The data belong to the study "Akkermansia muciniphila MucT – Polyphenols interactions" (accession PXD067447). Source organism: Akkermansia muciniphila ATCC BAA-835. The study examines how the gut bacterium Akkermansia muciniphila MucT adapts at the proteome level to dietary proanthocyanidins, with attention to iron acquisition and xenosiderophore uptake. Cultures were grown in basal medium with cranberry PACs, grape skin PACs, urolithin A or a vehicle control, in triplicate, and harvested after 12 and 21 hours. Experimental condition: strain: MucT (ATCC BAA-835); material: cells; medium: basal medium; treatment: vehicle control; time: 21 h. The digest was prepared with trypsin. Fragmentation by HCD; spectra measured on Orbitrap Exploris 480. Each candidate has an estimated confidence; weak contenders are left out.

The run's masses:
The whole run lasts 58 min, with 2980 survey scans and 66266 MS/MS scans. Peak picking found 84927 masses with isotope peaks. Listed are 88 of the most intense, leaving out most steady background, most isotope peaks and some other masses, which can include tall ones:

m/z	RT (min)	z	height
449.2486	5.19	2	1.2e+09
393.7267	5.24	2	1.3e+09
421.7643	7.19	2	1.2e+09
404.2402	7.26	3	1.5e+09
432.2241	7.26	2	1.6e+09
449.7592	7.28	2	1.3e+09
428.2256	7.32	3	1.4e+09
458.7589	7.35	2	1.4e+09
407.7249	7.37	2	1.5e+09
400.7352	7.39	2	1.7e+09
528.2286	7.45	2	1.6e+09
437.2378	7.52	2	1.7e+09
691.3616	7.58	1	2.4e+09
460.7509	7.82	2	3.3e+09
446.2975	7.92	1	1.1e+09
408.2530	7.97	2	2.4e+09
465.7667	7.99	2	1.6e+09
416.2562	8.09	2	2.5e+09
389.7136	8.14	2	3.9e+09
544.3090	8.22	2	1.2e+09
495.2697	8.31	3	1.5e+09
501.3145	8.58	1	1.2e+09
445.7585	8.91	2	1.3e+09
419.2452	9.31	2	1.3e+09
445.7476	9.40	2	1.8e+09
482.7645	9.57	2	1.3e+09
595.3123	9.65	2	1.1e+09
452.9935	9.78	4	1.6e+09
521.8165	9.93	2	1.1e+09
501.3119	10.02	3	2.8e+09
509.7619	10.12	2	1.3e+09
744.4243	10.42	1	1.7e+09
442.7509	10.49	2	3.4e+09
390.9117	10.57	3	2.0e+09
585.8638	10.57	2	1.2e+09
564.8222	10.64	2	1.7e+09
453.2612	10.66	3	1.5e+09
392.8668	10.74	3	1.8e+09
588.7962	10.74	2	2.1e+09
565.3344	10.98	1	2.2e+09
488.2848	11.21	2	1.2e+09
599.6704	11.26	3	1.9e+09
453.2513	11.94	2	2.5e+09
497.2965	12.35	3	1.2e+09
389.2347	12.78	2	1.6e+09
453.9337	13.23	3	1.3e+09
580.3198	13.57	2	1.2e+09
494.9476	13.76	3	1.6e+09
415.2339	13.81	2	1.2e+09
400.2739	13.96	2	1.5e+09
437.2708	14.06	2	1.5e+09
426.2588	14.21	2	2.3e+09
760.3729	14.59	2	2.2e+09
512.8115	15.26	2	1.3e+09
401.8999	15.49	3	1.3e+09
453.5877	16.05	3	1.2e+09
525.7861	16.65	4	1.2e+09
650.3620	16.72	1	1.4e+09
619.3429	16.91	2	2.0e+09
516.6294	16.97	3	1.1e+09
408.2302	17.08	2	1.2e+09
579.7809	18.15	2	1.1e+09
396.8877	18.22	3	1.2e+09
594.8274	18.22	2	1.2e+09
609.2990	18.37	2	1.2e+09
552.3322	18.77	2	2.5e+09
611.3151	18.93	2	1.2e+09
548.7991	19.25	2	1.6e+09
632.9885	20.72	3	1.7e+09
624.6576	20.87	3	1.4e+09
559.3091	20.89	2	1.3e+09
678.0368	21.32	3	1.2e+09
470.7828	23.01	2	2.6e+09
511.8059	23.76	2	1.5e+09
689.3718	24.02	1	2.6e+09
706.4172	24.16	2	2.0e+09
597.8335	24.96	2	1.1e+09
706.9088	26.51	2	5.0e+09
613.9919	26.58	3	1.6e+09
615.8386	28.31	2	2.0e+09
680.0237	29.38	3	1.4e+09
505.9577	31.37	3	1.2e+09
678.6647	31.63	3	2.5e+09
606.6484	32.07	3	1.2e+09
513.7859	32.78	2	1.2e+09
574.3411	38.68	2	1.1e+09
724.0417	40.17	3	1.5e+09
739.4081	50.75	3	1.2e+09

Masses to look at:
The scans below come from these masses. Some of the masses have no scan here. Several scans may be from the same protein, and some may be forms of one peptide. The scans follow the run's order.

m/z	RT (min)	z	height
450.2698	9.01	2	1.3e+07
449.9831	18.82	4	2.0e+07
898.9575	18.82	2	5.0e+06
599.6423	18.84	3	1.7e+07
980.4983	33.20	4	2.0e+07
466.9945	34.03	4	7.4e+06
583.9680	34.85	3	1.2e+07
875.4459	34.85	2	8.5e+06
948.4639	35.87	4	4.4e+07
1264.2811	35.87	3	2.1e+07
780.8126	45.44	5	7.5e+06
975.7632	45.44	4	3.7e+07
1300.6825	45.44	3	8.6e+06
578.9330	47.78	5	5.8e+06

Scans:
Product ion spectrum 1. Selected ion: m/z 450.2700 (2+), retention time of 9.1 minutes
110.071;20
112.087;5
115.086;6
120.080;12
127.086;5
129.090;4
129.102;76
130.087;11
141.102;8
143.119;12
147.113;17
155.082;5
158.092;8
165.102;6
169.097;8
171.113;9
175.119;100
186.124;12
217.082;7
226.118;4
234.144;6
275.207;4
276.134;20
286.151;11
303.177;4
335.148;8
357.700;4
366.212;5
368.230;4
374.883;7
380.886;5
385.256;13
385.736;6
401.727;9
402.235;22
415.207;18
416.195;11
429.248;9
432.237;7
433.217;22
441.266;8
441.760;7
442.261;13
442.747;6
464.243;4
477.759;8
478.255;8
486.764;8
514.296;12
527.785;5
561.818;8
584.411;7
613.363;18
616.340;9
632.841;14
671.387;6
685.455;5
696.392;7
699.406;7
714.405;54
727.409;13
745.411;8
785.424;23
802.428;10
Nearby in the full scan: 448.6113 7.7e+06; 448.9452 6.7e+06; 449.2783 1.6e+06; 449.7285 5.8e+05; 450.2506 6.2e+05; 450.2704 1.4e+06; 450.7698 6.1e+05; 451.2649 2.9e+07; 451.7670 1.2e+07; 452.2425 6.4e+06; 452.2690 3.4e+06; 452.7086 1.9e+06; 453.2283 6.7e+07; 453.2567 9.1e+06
Ion assignments:
y1 +R 175.119
y3 +PL 385.256
y4 +E 514.296
y5 +V 613.363
y6 +T 714.405
b2 +GK 186.124
y1-NH3 158.092
y6-H2O 696.392
b2-NH3 169.097
b4-H2O 368.230
precursor-H2O++ 441.266
precursor-NH3++ 441.760
R-NH3 immonium 112.087
Matches:
1. GKTVEPLR (99%)
Protein: DNA gyrase subunit B (gyrB, B2URM5)

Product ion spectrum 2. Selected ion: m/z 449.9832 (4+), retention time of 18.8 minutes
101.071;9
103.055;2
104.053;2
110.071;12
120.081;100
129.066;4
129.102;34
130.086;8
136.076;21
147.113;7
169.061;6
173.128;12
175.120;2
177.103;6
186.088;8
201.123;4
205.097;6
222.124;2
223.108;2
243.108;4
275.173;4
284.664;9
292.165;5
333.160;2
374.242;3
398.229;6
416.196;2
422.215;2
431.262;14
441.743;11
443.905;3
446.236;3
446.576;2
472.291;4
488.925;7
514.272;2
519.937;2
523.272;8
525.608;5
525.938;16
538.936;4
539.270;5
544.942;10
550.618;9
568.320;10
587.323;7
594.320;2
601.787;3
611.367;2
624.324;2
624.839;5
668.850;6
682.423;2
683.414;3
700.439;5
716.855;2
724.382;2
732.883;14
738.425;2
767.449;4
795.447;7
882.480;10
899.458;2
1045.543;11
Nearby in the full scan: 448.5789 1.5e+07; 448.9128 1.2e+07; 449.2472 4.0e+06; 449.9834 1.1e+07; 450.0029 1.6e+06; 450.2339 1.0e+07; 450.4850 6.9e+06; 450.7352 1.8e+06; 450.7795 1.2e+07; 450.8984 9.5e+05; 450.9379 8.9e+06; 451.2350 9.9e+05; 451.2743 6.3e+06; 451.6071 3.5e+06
Ion assignments:
y1 +K 147.113
y3 +GA 275.173
y4 +V 374.242
y5 +G 431.262
y6 +H 568.320
y6++ 284.664
y8 +GL 738.425
y9 +G 795.447
y9++ 398.229
y10 +S 882.480
y10++ 441.743
y11 +Y 1045.543
y11++ 523.272
y12++ +K 587.323
y13++ +Y 668.850
y13+++ 446.236
y15++ +GA 732.883
y15+++ 488.925
y17+++ +GQ 550.618
b2 +FG 205.097
b3 +Q 333.160
y1-H2O 129.102
y1-NH3 130.086
y2-NH3 201.123
y11-H2O++ 514.272
a2 177.103
internal-GA 129.066
internal-GQ 186.088
internal-GQG 243.108
internal-YK 292.165
Q immonium 101.071
H immonium 110.071
F immonium 120.081
Y immonium 136.076
Matches:
1. FGQGAYKYSGGLHGVGAK (99%)
Protein: DNA gyrase subunit B (gyrB, B2URM5)

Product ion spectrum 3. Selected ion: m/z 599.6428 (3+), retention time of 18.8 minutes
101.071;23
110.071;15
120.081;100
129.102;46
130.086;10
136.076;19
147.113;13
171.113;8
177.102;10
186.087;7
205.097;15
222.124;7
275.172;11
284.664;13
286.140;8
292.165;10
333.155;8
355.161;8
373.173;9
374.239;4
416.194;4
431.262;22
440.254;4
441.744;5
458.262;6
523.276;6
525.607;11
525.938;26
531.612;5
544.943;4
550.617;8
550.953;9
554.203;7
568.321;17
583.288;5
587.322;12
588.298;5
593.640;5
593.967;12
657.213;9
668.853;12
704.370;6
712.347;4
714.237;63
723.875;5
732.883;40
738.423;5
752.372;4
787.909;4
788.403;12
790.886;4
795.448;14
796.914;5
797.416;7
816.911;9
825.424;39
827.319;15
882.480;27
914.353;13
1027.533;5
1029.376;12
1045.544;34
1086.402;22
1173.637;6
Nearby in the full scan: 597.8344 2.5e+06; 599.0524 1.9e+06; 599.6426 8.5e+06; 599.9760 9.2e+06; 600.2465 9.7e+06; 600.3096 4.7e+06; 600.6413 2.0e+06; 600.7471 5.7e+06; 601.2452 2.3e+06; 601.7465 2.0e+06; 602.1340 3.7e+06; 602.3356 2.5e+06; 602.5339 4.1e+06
Same neutral mass as scan 2, at another charge and at about the same time. Shared peaks include that scan's y10, y10++, y11, y11++, y12++, y13++, y15++ and y17+++.
Ion assignments:
y1 +K 147.113
y3 +GA 275.172
y4 +V 374.239
y5 +G 431.262
y6 +H 568.321
y6++ 284.664
y8 +GL 738.423
y9 +G 795.448
y10 +S 882.480
y10++ 441.744
y11 +Y 1045.544
y11++ 523.276
y12 +K 1173.637
y12++ 587.322
y13++ +Y 668.853
y14++ +A 704.370
y15++ +G 732.883
y16++ +Q 796.914
y16+++ 531.612
y17++ +G 825.424
y17+++ 550.617
b2 +FG 205.097
b3 +Q 333.155
b7 752.372
b14++ 712.347
y1-H2O 129.102
y1-NH3 130.086
y11-H2O 1027.533
y15-H2O++ 723.875
y16-H2O++ 787.909
y16-NH3++ 788.403
a2 177.102
precursor-H2O+++ 593.640
precursor-NH3+++ 593.967
internal-GQ 186.087
internal-YK 292.165
Q immonium 101.071
H immonium 110.071
F immonium 120.081
Y immonium 136.076
y17+++ iso1 550.953
y16++ iso1 797.416
Matches:
1. FGQGAYKYSGGLHGVGAK (99%)
Protein: DNA gyrase subunit B (gyrB, B2URM5)
Likely co-fragmented peptide: LGDSLGCGCSCGK/2 at m/z 600.25, with b2 171.113, b3 286.140, b4 373.173, y6 554.203, y7 657.213, y8 714.237, y9 827.319, y10 914.353, y11 1029.376, y12 1086.402

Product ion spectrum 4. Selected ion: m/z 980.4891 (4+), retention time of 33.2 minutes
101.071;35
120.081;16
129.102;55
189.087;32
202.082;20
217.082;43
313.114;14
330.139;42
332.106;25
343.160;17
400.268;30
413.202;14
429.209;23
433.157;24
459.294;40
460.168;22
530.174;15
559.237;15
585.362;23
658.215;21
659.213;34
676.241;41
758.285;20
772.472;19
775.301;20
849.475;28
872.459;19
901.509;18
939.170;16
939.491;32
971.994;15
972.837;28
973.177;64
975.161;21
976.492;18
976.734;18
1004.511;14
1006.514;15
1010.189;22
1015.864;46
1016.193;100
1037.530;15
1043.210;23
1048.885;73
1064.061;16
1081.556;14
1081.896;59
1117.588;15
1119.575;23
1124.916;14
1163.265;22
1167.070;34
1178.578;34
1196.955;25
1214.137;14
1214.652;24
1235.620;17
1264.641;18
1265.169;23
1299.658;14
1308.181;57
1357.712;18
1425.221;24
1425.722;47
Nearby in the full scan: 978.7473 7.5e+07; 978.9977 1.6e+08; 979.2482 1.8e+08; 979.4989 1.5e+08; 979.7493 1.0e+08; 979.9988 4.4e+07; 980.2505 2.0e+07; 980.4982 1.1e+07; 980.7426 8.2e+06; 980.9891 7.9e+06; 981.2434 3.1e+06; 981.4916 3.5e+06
Ion assignments:
y7 772.472
y8 +E 901.509
y16++ 849.475
y19++ +HEY 1064.061
y22++ +TAQ 1214.137
y23++ +T 1264.641
y24++ +S 1308.181
y24+++ 872.459
y25++ +V 1357.712
y26+++ +T 939.170
y27+++ +T 972.837
y28+++ +E 1015.864
y29+++ +V 1048.885
y30+++ +V 1081.896
y31+++ +E 1124.916
b2 +SE 217.082
b3 +D 332.106
b4 +T 433.157
b6 +NE 676.241
b7 +V 775.301
y1-H2O 129.102
y20-NH3++ 1119.575
y24-NH3++ 1299.658
b5-NH3 530.174
b6-NH3 659.213
b7-NH3 758.285
a2 189.087
internal-NEV 343.160
internal-EDTN 460.168
Q immonium 101.071
y27+++ iso1 973.177
y28+++ iso1 1016.193
Matches:
1. SEDTNEVVETTVSTTAQHEYGAAQIDKLEGLEAVRK (90%)
Protein: DNA gyrase subunit B (gyrB, B2URM5)

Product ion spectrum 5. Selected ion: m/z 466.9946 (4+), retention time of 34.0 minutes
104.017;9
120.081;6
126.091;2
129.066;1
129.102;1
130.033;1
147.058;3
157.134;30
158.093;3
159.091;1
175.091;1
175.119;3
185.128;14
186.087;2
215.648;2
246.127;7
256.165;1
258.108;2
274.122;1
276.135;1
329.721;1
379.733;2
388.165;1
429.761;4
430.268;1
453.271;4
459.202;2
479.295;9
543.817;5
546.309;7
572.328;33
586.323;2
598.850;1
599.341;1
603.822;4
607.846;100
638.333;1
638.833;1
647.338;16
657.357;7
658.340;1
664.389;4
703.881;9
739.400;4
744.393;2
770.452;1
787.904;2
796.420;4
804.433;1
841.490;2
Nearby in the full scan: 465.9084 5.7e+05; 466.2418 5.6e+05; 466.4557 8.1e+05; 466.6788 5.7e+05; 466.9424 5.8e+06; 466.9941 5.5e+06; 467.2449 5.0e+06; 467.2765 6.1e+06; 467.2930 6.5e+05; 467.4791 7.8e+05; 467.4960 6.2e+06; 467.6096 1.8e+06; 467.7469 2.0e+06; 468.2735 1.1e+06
Ion assignments:
y1 +R 175.119
y3++ +VR 215.648
y6++ +KAE 379.733
y7++ +F 453.271
y8++ +W 546.309
y9++ +D 603.822
y10++ +S 647.338
y11++ +L 703.881
y12++ +A 739.400
y13++ +N 796.420
b2 +C[Propionamide]V 274.122
b3 +N 388.165
b4 +A 459.202
y1-NH3 158.093
y10-H2O++ 638.333
y13-NH3++ 787.904
a1 147.058
a2 246.127
F immonium 120.081
W immonium 159.091
y10-H2O++ iso1 638.833
Matches:
1. C[Propionamide]VNALSDWFKAEVRR (70%)
Protein: DNA gyrase subunit B (gyrB, B2URM5), if the peptide is right

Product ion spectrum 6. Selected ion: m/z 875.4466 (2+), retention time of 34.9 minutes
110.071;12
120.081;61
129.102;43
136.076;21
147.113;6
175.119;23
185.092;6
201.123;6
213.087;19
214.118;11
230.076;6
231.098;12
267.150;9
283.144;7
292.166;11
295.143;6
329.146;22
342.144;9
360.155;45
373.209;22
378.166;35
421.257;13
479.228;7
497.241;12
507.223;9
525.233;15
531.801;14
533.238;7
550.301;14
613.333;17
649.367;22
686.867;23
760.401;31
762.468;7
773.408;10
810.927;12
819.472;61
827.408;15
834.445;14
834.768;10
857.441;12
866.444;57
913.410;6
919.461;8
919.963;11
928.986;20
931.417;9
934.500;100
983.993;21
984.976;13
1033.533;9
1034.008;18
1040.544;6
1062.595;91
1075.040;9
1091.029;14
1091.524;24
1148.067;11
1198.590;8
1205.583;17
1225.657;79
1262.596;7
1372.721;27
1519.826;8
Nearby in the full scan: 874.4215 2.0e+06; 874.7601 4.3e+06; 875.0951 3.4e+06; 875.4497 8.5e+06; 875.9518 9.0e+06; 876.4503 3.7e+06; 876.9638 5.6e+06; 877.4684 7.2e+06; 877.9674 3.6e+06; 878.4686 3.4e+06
Ion assignments:
y1 +R 175.119
y3 +FV 421.257
y4 +E 550.301
y5 +V 649.367
y7 +GI 819.472
y8 +D 934.500
y9 +K 1062.595
y9++ 531.801
y10 +Y 1225.657
y10++ 613.333
y11 +F 1372.721
y11++ 686.867
y12++ +F 760.401
y13++ +T 810.927
b2 +ET 231.098
b3 +F 378.166
b4 +F 525.233
b7 +YKD 931.417
b2-H2O 213.087
b3-H2O 360.155
b4-H2O 507.223
b7-H2O 913.410
a4 497.241
precursor-H2O++ 866.444
internal-FF-CO 267.150
internal-YK 292.166
internal-FF 295.143
F immonium 120.081
Y immonium 136.076
Matches:
1. ETFFYKDGIVEFVR (99%)
Protein: DNA gyrase subunit B (gyrB, B2URM5)

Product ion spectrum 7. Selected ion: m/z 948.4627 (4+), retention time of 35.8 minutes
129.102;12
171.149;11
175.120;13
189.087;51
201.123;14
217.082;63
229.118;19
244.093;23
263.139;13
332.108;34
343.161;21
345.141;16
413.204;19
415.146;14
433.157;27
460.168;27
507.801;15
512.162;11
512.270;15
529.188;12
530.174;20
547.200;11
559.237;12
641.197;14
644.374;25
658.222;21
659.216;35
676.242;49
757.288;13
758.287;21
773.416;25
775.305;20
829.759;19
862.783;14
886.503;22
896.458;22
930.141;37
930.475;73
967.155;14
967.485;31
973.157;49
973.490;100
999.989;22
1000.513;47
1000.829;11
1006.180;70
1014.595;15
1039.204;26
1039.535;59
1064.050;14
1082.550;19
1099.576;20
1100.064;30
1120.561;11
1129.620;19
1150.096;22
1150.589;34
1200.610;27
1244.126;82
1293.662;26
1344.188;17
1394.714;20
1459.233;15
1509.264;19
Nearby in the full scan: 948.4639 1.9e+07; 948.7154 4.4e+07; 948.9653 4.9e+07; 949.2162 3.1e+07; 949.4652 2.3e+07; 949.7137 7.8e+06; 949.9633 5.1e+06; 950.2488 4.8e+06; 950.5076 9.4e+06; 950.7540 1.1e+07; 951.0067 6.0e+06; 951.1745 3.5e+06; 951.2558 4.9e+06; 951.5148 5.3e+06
Relative to scan 4, the neutral mass is about 128.11 Da lighter. The peaks in common include that scan's b2, b3, b4, b6 and b7. Shifted by that mass, divided by the ion's charge: scan 4's y7 to 644.374 (y6 here), y8 to 773.416 (y7 here), y22++ to 1150.096 (y21++ here), y23++ to 1200.610 (y22++ here), y24++ to 1244.126 (y23++ here).
Ion assignments:
y1 +R 175.120
y6 644.374
y7 +E 773.416
y8 +L 886.503
y9 +K 1014.595
y9++ 507.801
y10 +D 1129.620
y19++ 1064.050
y20++ +A 1099.576
y21++ +T 1150.096
y22++ +T 1200.610
y23++ +S 1244.126
y23+++ 829.759
y24++ +V 1293.662
y24+++ 862.783
y25++ +T 1344.188
y25+++ 896.458
y26++ +T 1394.714
y26+++ 930.141
y27++ +E 1459.233
y27+++ 973.157
y28+++ +V 1006.180
y29+++ +V 1039.204
b2 +SE 217.082
b3 +D 332.108
b4 +T 433.157
b5 +N 547.200
b6 +E 676.242
b7 +V 775.305
b4-H2O 415.146
b5-H2O 529.188
b5-NH3 530.174
b6-NH3 659.216
b7-NH3 758.287
a2 189.087
internal-TV 201.123
internal-EV 229.118
internal-NE 244.093
internal-NEV 343.161
internal-TNE 345.141
internal-EDTN 460.168
y26+++ iso1 930.475
y27+++ iso1 973.490
y29+++ iso1 1039.535
y21++ iso1 1150.589
Matches:
1. SEDTNEVVETTVSTTAQHEYGAAQIDKLEGLEAVR (99%)
Protein: DNA gyrase subunit B (gyrB, B2URM5)

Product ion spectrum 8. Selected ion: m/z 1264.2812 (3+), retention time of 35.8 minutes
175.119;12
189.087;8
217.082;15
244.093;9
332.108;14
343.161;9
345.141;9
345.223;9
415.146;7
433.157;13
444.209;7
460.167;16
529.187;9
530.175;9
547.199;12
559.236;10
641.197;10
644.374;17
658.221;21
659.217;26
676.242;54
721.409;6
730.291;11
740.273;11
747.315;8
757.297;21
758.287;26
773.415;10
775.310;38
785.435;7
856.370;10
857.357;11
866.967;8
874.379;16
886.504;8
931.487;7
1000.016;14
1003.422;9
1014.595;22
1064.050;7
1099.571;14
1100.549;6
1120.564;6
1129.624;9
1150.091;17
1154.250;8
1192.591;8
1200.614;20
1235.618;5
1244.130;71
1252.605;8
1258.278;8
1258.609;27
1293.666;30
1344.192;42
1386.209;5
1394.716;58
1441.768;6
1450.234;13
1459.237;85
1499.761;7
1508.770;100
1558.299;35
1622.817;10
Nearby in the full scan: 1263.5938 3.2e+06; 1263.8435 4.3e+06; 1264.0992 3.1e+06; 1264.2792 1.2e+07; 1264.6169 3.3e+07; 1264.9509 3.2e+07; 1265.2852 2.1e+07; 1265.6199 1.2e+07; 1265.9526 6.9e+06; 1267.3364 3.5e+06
Same neutral mass as scan 7, in a different charge state and at about the same time. The peaks in common include scan 7's y20++, y21++, y22++, y23++, y24++, y25++, y26++ and y27++.
Ion assignments:
y1 +R 175.119
y3 +AV 345.223
y6 +GLE 644.374
y7 +E 773.415
y8 +L 886.504
y9 +K 1014.595
y10 +D 1129.624
y13++ +AQI 721.409
y15++ +GA 785.435
y16++ +Y 866.967
y17++ +E 931.487
y18++ +H 1000.016
y19++ +Q 1064.050
y20++ +A 1099.571
y21++ +T 1150.091
y22++ +T 1200.614
y23++ +S 1244.130
y24++ +V 1293.666
y25++ +T 1344.192
y26++ +T 1394.716
y27++ +E 1459.237
y28++ +V 1508.770
y29++ +V 1558.299
y30++ +E 1622.817
b2 +SE 217.082
b3 +D 332.108
b4 +T 433.157
b5 +N 547.199
b6 +E 676.242
b7 +V 775.310
b8 +V 874.379
b9 +E 1003.422
y23-NH3++ 1235.618
y26-NH3++ 1386.209
y27-H2O++ 1450.234
y28-H2O++ 1499.761
b4-H2O 415.146
b5-H2O 529.187
b5-NH3 530.175
b6-NH3 659.217
b7-H2O 757.297
b7-NH3 758.287
b8-H2O 856.370
b8-NH3 857.357
a2 189.087
a7 747.315
precursor-H2O+++ 1258.278
precursor-NH3+++ 1258.609
internal-NE 244.093
internal-NEV 343.161
internal-TNE 345.141
internal-TNEV 444.209
internal-EDTN 460.167
Matches:
1. SEDTNEVVETTVSTTAQHEYGAAQIDKLEGLEAVR (99%)
Protein: DNA gyrase subunit B (gyrB, B2URM5)

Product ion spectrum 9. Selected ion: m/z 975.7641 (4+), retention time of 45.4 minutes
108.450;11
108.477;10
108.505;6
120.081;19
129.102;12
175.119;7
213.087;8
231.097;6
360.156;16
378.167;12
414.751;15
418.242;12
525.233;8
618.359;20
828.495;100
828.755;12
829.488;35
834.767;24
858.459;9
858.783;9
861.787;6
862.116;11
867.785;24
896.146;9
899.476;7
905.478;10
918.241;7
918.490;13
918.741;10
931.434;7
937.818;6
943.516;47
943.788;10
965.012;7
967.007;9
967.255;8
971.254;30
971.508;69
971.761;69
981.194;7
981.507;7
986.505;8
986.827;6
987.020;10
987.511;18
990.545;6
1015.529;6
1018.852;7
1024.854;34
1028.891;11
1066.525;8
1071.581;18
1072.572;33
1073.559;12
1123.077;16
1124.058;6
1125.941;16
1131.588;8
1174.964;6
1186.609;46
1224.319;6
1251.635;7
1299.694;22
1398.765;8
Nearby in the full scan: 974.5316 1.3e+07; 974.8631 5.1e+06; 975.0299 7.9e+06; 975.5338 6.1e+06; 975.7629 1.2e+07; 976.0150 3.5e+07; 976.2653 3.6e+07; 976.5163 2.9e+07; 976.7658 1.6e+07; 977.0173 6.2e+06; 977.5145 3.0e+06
Against scan 6, the neutral mass is about 2150.15 Da heavier. The peaks in common include scan 6's b2, b3, b4, b7 and y1.
Ion assignments:
y1 +R 175.119
y4 +SGV 418.242
y6 +SI 618.359
y8 +PI 828.495
y8++ 414.751
y9 +D 943.516
y10 +E 1072.572
y11 +N 1186.609
y12 +I 1299.694
y13 +V 1398.765
y27+++ 990.545
y28+++ +D 1028.891
y29+++ +K 1071.581
y30+++ +Y 1125.941
y31+++ +F 1174.964
y32++++ +F 918.241
b2 +ET 231.097
b3 +F 378.167
b4 +F 525.233
b7 +YKD 931.434
b16++ 987.020
b17++ +G 1015.529
b19++ +TN 1123.077
b21++ +KE 1251.635
b21+++ 834.767
b22+++ +V 867.785
b23+++ +I 905.478
b25+++ +NE 986.505
b26+++ +D 1024.854
b2-H2O 213.087
b3-H2O 360.156
precursor-H2O++++ 971.254
precursor-NH3++++ 971.508
F immonium 120.081
y32++++ iso1 918.490
y32++++ iso2 918.741
precursor-NH3++++ iso1 971.761
Matches:
1. ETFFYKDGIVEFVRQLGTNKEVINEDPISISGVR (99%)
Protein: DNA gyrase subunit B (gyrB, B2URM5)

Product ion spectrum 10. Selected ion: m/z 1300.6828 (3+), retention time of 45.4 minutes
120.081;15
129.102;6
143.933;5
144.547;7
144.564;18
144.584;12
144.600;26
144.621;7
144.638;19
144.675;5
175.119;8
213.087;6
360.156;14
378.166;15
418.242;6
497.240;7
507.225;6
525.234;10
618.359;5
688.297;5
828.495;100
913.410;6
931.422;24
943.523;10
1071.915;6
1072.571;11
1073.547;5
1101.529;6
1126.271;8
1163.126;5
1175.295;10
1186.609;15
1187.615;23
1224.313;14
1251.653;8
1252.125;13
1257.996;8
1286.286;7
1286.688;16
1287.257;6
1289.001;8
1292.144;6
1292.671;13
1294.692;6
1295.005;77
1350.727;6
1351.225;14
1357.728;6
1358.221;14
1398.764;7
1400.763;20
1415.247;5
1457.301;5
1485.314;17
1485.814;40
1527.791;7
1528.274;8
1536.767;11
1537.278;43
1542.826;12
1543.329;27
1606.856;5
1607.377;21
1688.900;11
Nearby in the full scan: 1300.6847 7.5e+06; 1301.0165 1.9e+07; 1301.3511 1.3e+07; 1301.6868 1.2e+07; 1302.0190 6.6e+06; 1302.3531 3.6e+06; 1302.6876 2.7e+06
Same neutral mass as scan 9, at another charge and at about the same time. The peaks in common include scan 9's y1, y4, y6, y8, y9, y10, y11 and y13.
Ion assignments:
y1 +R 175.119
y4 +SGV 418.242
y6 +SI 618.359
y8 +PI 828.495
y9 +D 943.523
y10 +E 1072.571
y11 +N 1186.609
y13 +VI 1398.764
y14 +E 1527.791
y21++ 1163.126
y24++ +EFV 1350.727
y27++ +GIV 1485.314
y28++ +D 1542.826
y29++ +K 1606.856
b3 +ETF 378.166
b4 +F 525.234
b5 +Y 688.297
b7 +KD 931.422
b9 +GI 1101.529
b21++ 1251.653
b23++ +VI 1357.728
b26++ +NED 1536.767
b2-H2O 213.087
b3-H2O 360.156
b4-H2O 507.225
b7-H2O 913.410
b22-NH3++ 1292.671
b26-NH3++ 1528.274
a4 497.240
precursor-H2O+++ 1294.692
precursor-NH3+++ 1295.005
F immonium 120.081
y24++ iso1 1351.225
b23++ iso1 1358.221
y27++ iso1 1485.814
y28++ iso1 1543.329
Matches:
1. ETFFYKDGIVEFVRQLGTNKEVINEDPISISGVR (99%)
Protein: DNA gyrase subunit B (gyrB, B2URM5)

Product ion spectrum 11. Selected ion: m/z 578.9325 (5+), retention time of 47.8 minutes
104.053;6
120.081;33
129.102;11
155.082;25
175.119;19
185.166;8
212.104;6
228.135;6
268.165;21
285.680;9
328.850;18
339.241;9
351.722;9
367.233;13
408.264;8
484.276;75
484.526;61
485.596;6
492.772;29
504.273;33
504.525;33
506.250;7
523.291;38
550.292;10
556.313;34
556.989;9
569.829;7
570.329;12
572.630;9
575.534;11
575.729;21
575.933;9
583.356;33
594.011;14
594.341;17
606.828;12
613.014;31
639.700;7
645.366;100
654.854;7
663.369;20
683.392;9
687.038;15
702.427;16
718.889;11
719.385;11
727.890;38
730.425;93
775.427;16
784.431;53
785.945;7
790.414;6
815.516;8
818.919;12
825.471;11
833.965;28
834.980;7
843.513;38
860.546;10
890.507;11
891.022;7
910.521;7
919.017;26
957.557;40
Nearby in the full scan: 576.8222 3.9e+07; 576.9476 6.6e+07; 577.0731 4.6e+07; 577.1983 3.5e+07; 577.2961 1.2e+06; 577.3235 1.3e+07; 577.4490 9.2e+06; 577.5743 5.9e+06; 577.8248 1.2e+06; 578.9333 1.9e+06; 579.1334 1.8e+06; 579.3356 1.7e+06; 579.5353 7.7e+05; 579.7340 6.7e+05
Ion assignments:
y1 +R 175.119
y5++ 285.680
y8++ +ERE 492.772
y8+++ 328.850
y9++ +D 550.292
y10++ +I 606.828
y11++ +L 663.369
y12++ +E 727.890
y12+++ 485.596
y13++ +I 784.431
y13+++ 523.291
y14++ +V 833.965
y15++ +L 890.507
y15+++ 594.011
y16++ +G 919.017
y16+++ 613.014
y17+++ +P 645.366
b5 583.356
b6 +F 730.425
b7 +L 843.513
b8 +N 957.557
b10++ +PG 556.313
y11-NH3++ 654.854
y12-H2O++ 718.889
y12-NH3++ 719.385
y13-H2O++ 775.427
a6 702.427
a7 815.516
internal-PG 155.082
internal-NP 212.104
internal-LN 228.135
internal-PGL 268.165
internal-PGLV 367.233
F immonium 120.081
y15+++ iso1 594.341
Matches:
1. LRELAFLNPGLVIELIDEREAPARR (99%)
Protein: DNA gyrase subunit B (gyrB, B2URM5)

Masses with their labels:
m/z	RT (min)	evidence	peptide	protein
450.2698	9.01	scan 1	GKTVEPLR	gyrB
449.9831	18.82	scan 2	FGQGAYKYSGGLHGVGAK	gyrB
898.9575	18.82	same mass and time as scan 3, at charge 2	FGQGAYKYSGGLHGVGAK	gyrB
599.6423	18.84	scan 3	FGQGAYKYSGGLHGVGAK	gyrB
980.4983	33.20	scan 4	SEDTNEVVETTVSTTAQHEYGAAQIDKLEGLEAVRK	gyrB
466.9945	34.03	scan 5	C[Propionamide]VNALSDWFKAEVRR (uncertain)	gyrB, if the peptide is right
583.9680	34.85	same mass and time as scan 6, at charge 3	ETFFYKDGIVEFVR	gyrB
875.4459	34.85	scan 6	ETFFYKDGIVEFVR	gyrB
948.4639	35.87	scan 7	SEDTNEVVETTVSTTAQHEYGAAQIDKLEGLEAVR	gyrB
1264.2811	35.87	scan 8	SEDTNEVVETTVSTTAQHEYGAAQIDKLEGLEAVR	gyrB
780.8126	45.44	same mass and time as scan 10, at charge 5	ETFFYKDGIVEFVRQLGTNKEVINEDPISISGVR	gyrB
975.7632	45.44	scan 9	ETFFYKDGIVEFVRQLGTNKEVINEDPISISGVR	gyrB
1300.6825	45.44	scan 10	ETFFYKDGIVEFVRQLGTNKEVINEDPISISGVR	gyrB
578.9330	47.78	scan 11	LRELAFLNPGLVIELIDEREAPARR	gyrB

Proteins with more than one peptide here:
- Scans 1, 2, 3, 4, 6, 7, 8, 9, 10 and 11: 7 peptides of DNA gyrase subunit B (gyrB, B2URM5). These scans cover residues 2-37, 119-136, 163-170 and 208-266 of its 852 residues. Scan 5 may belong here too.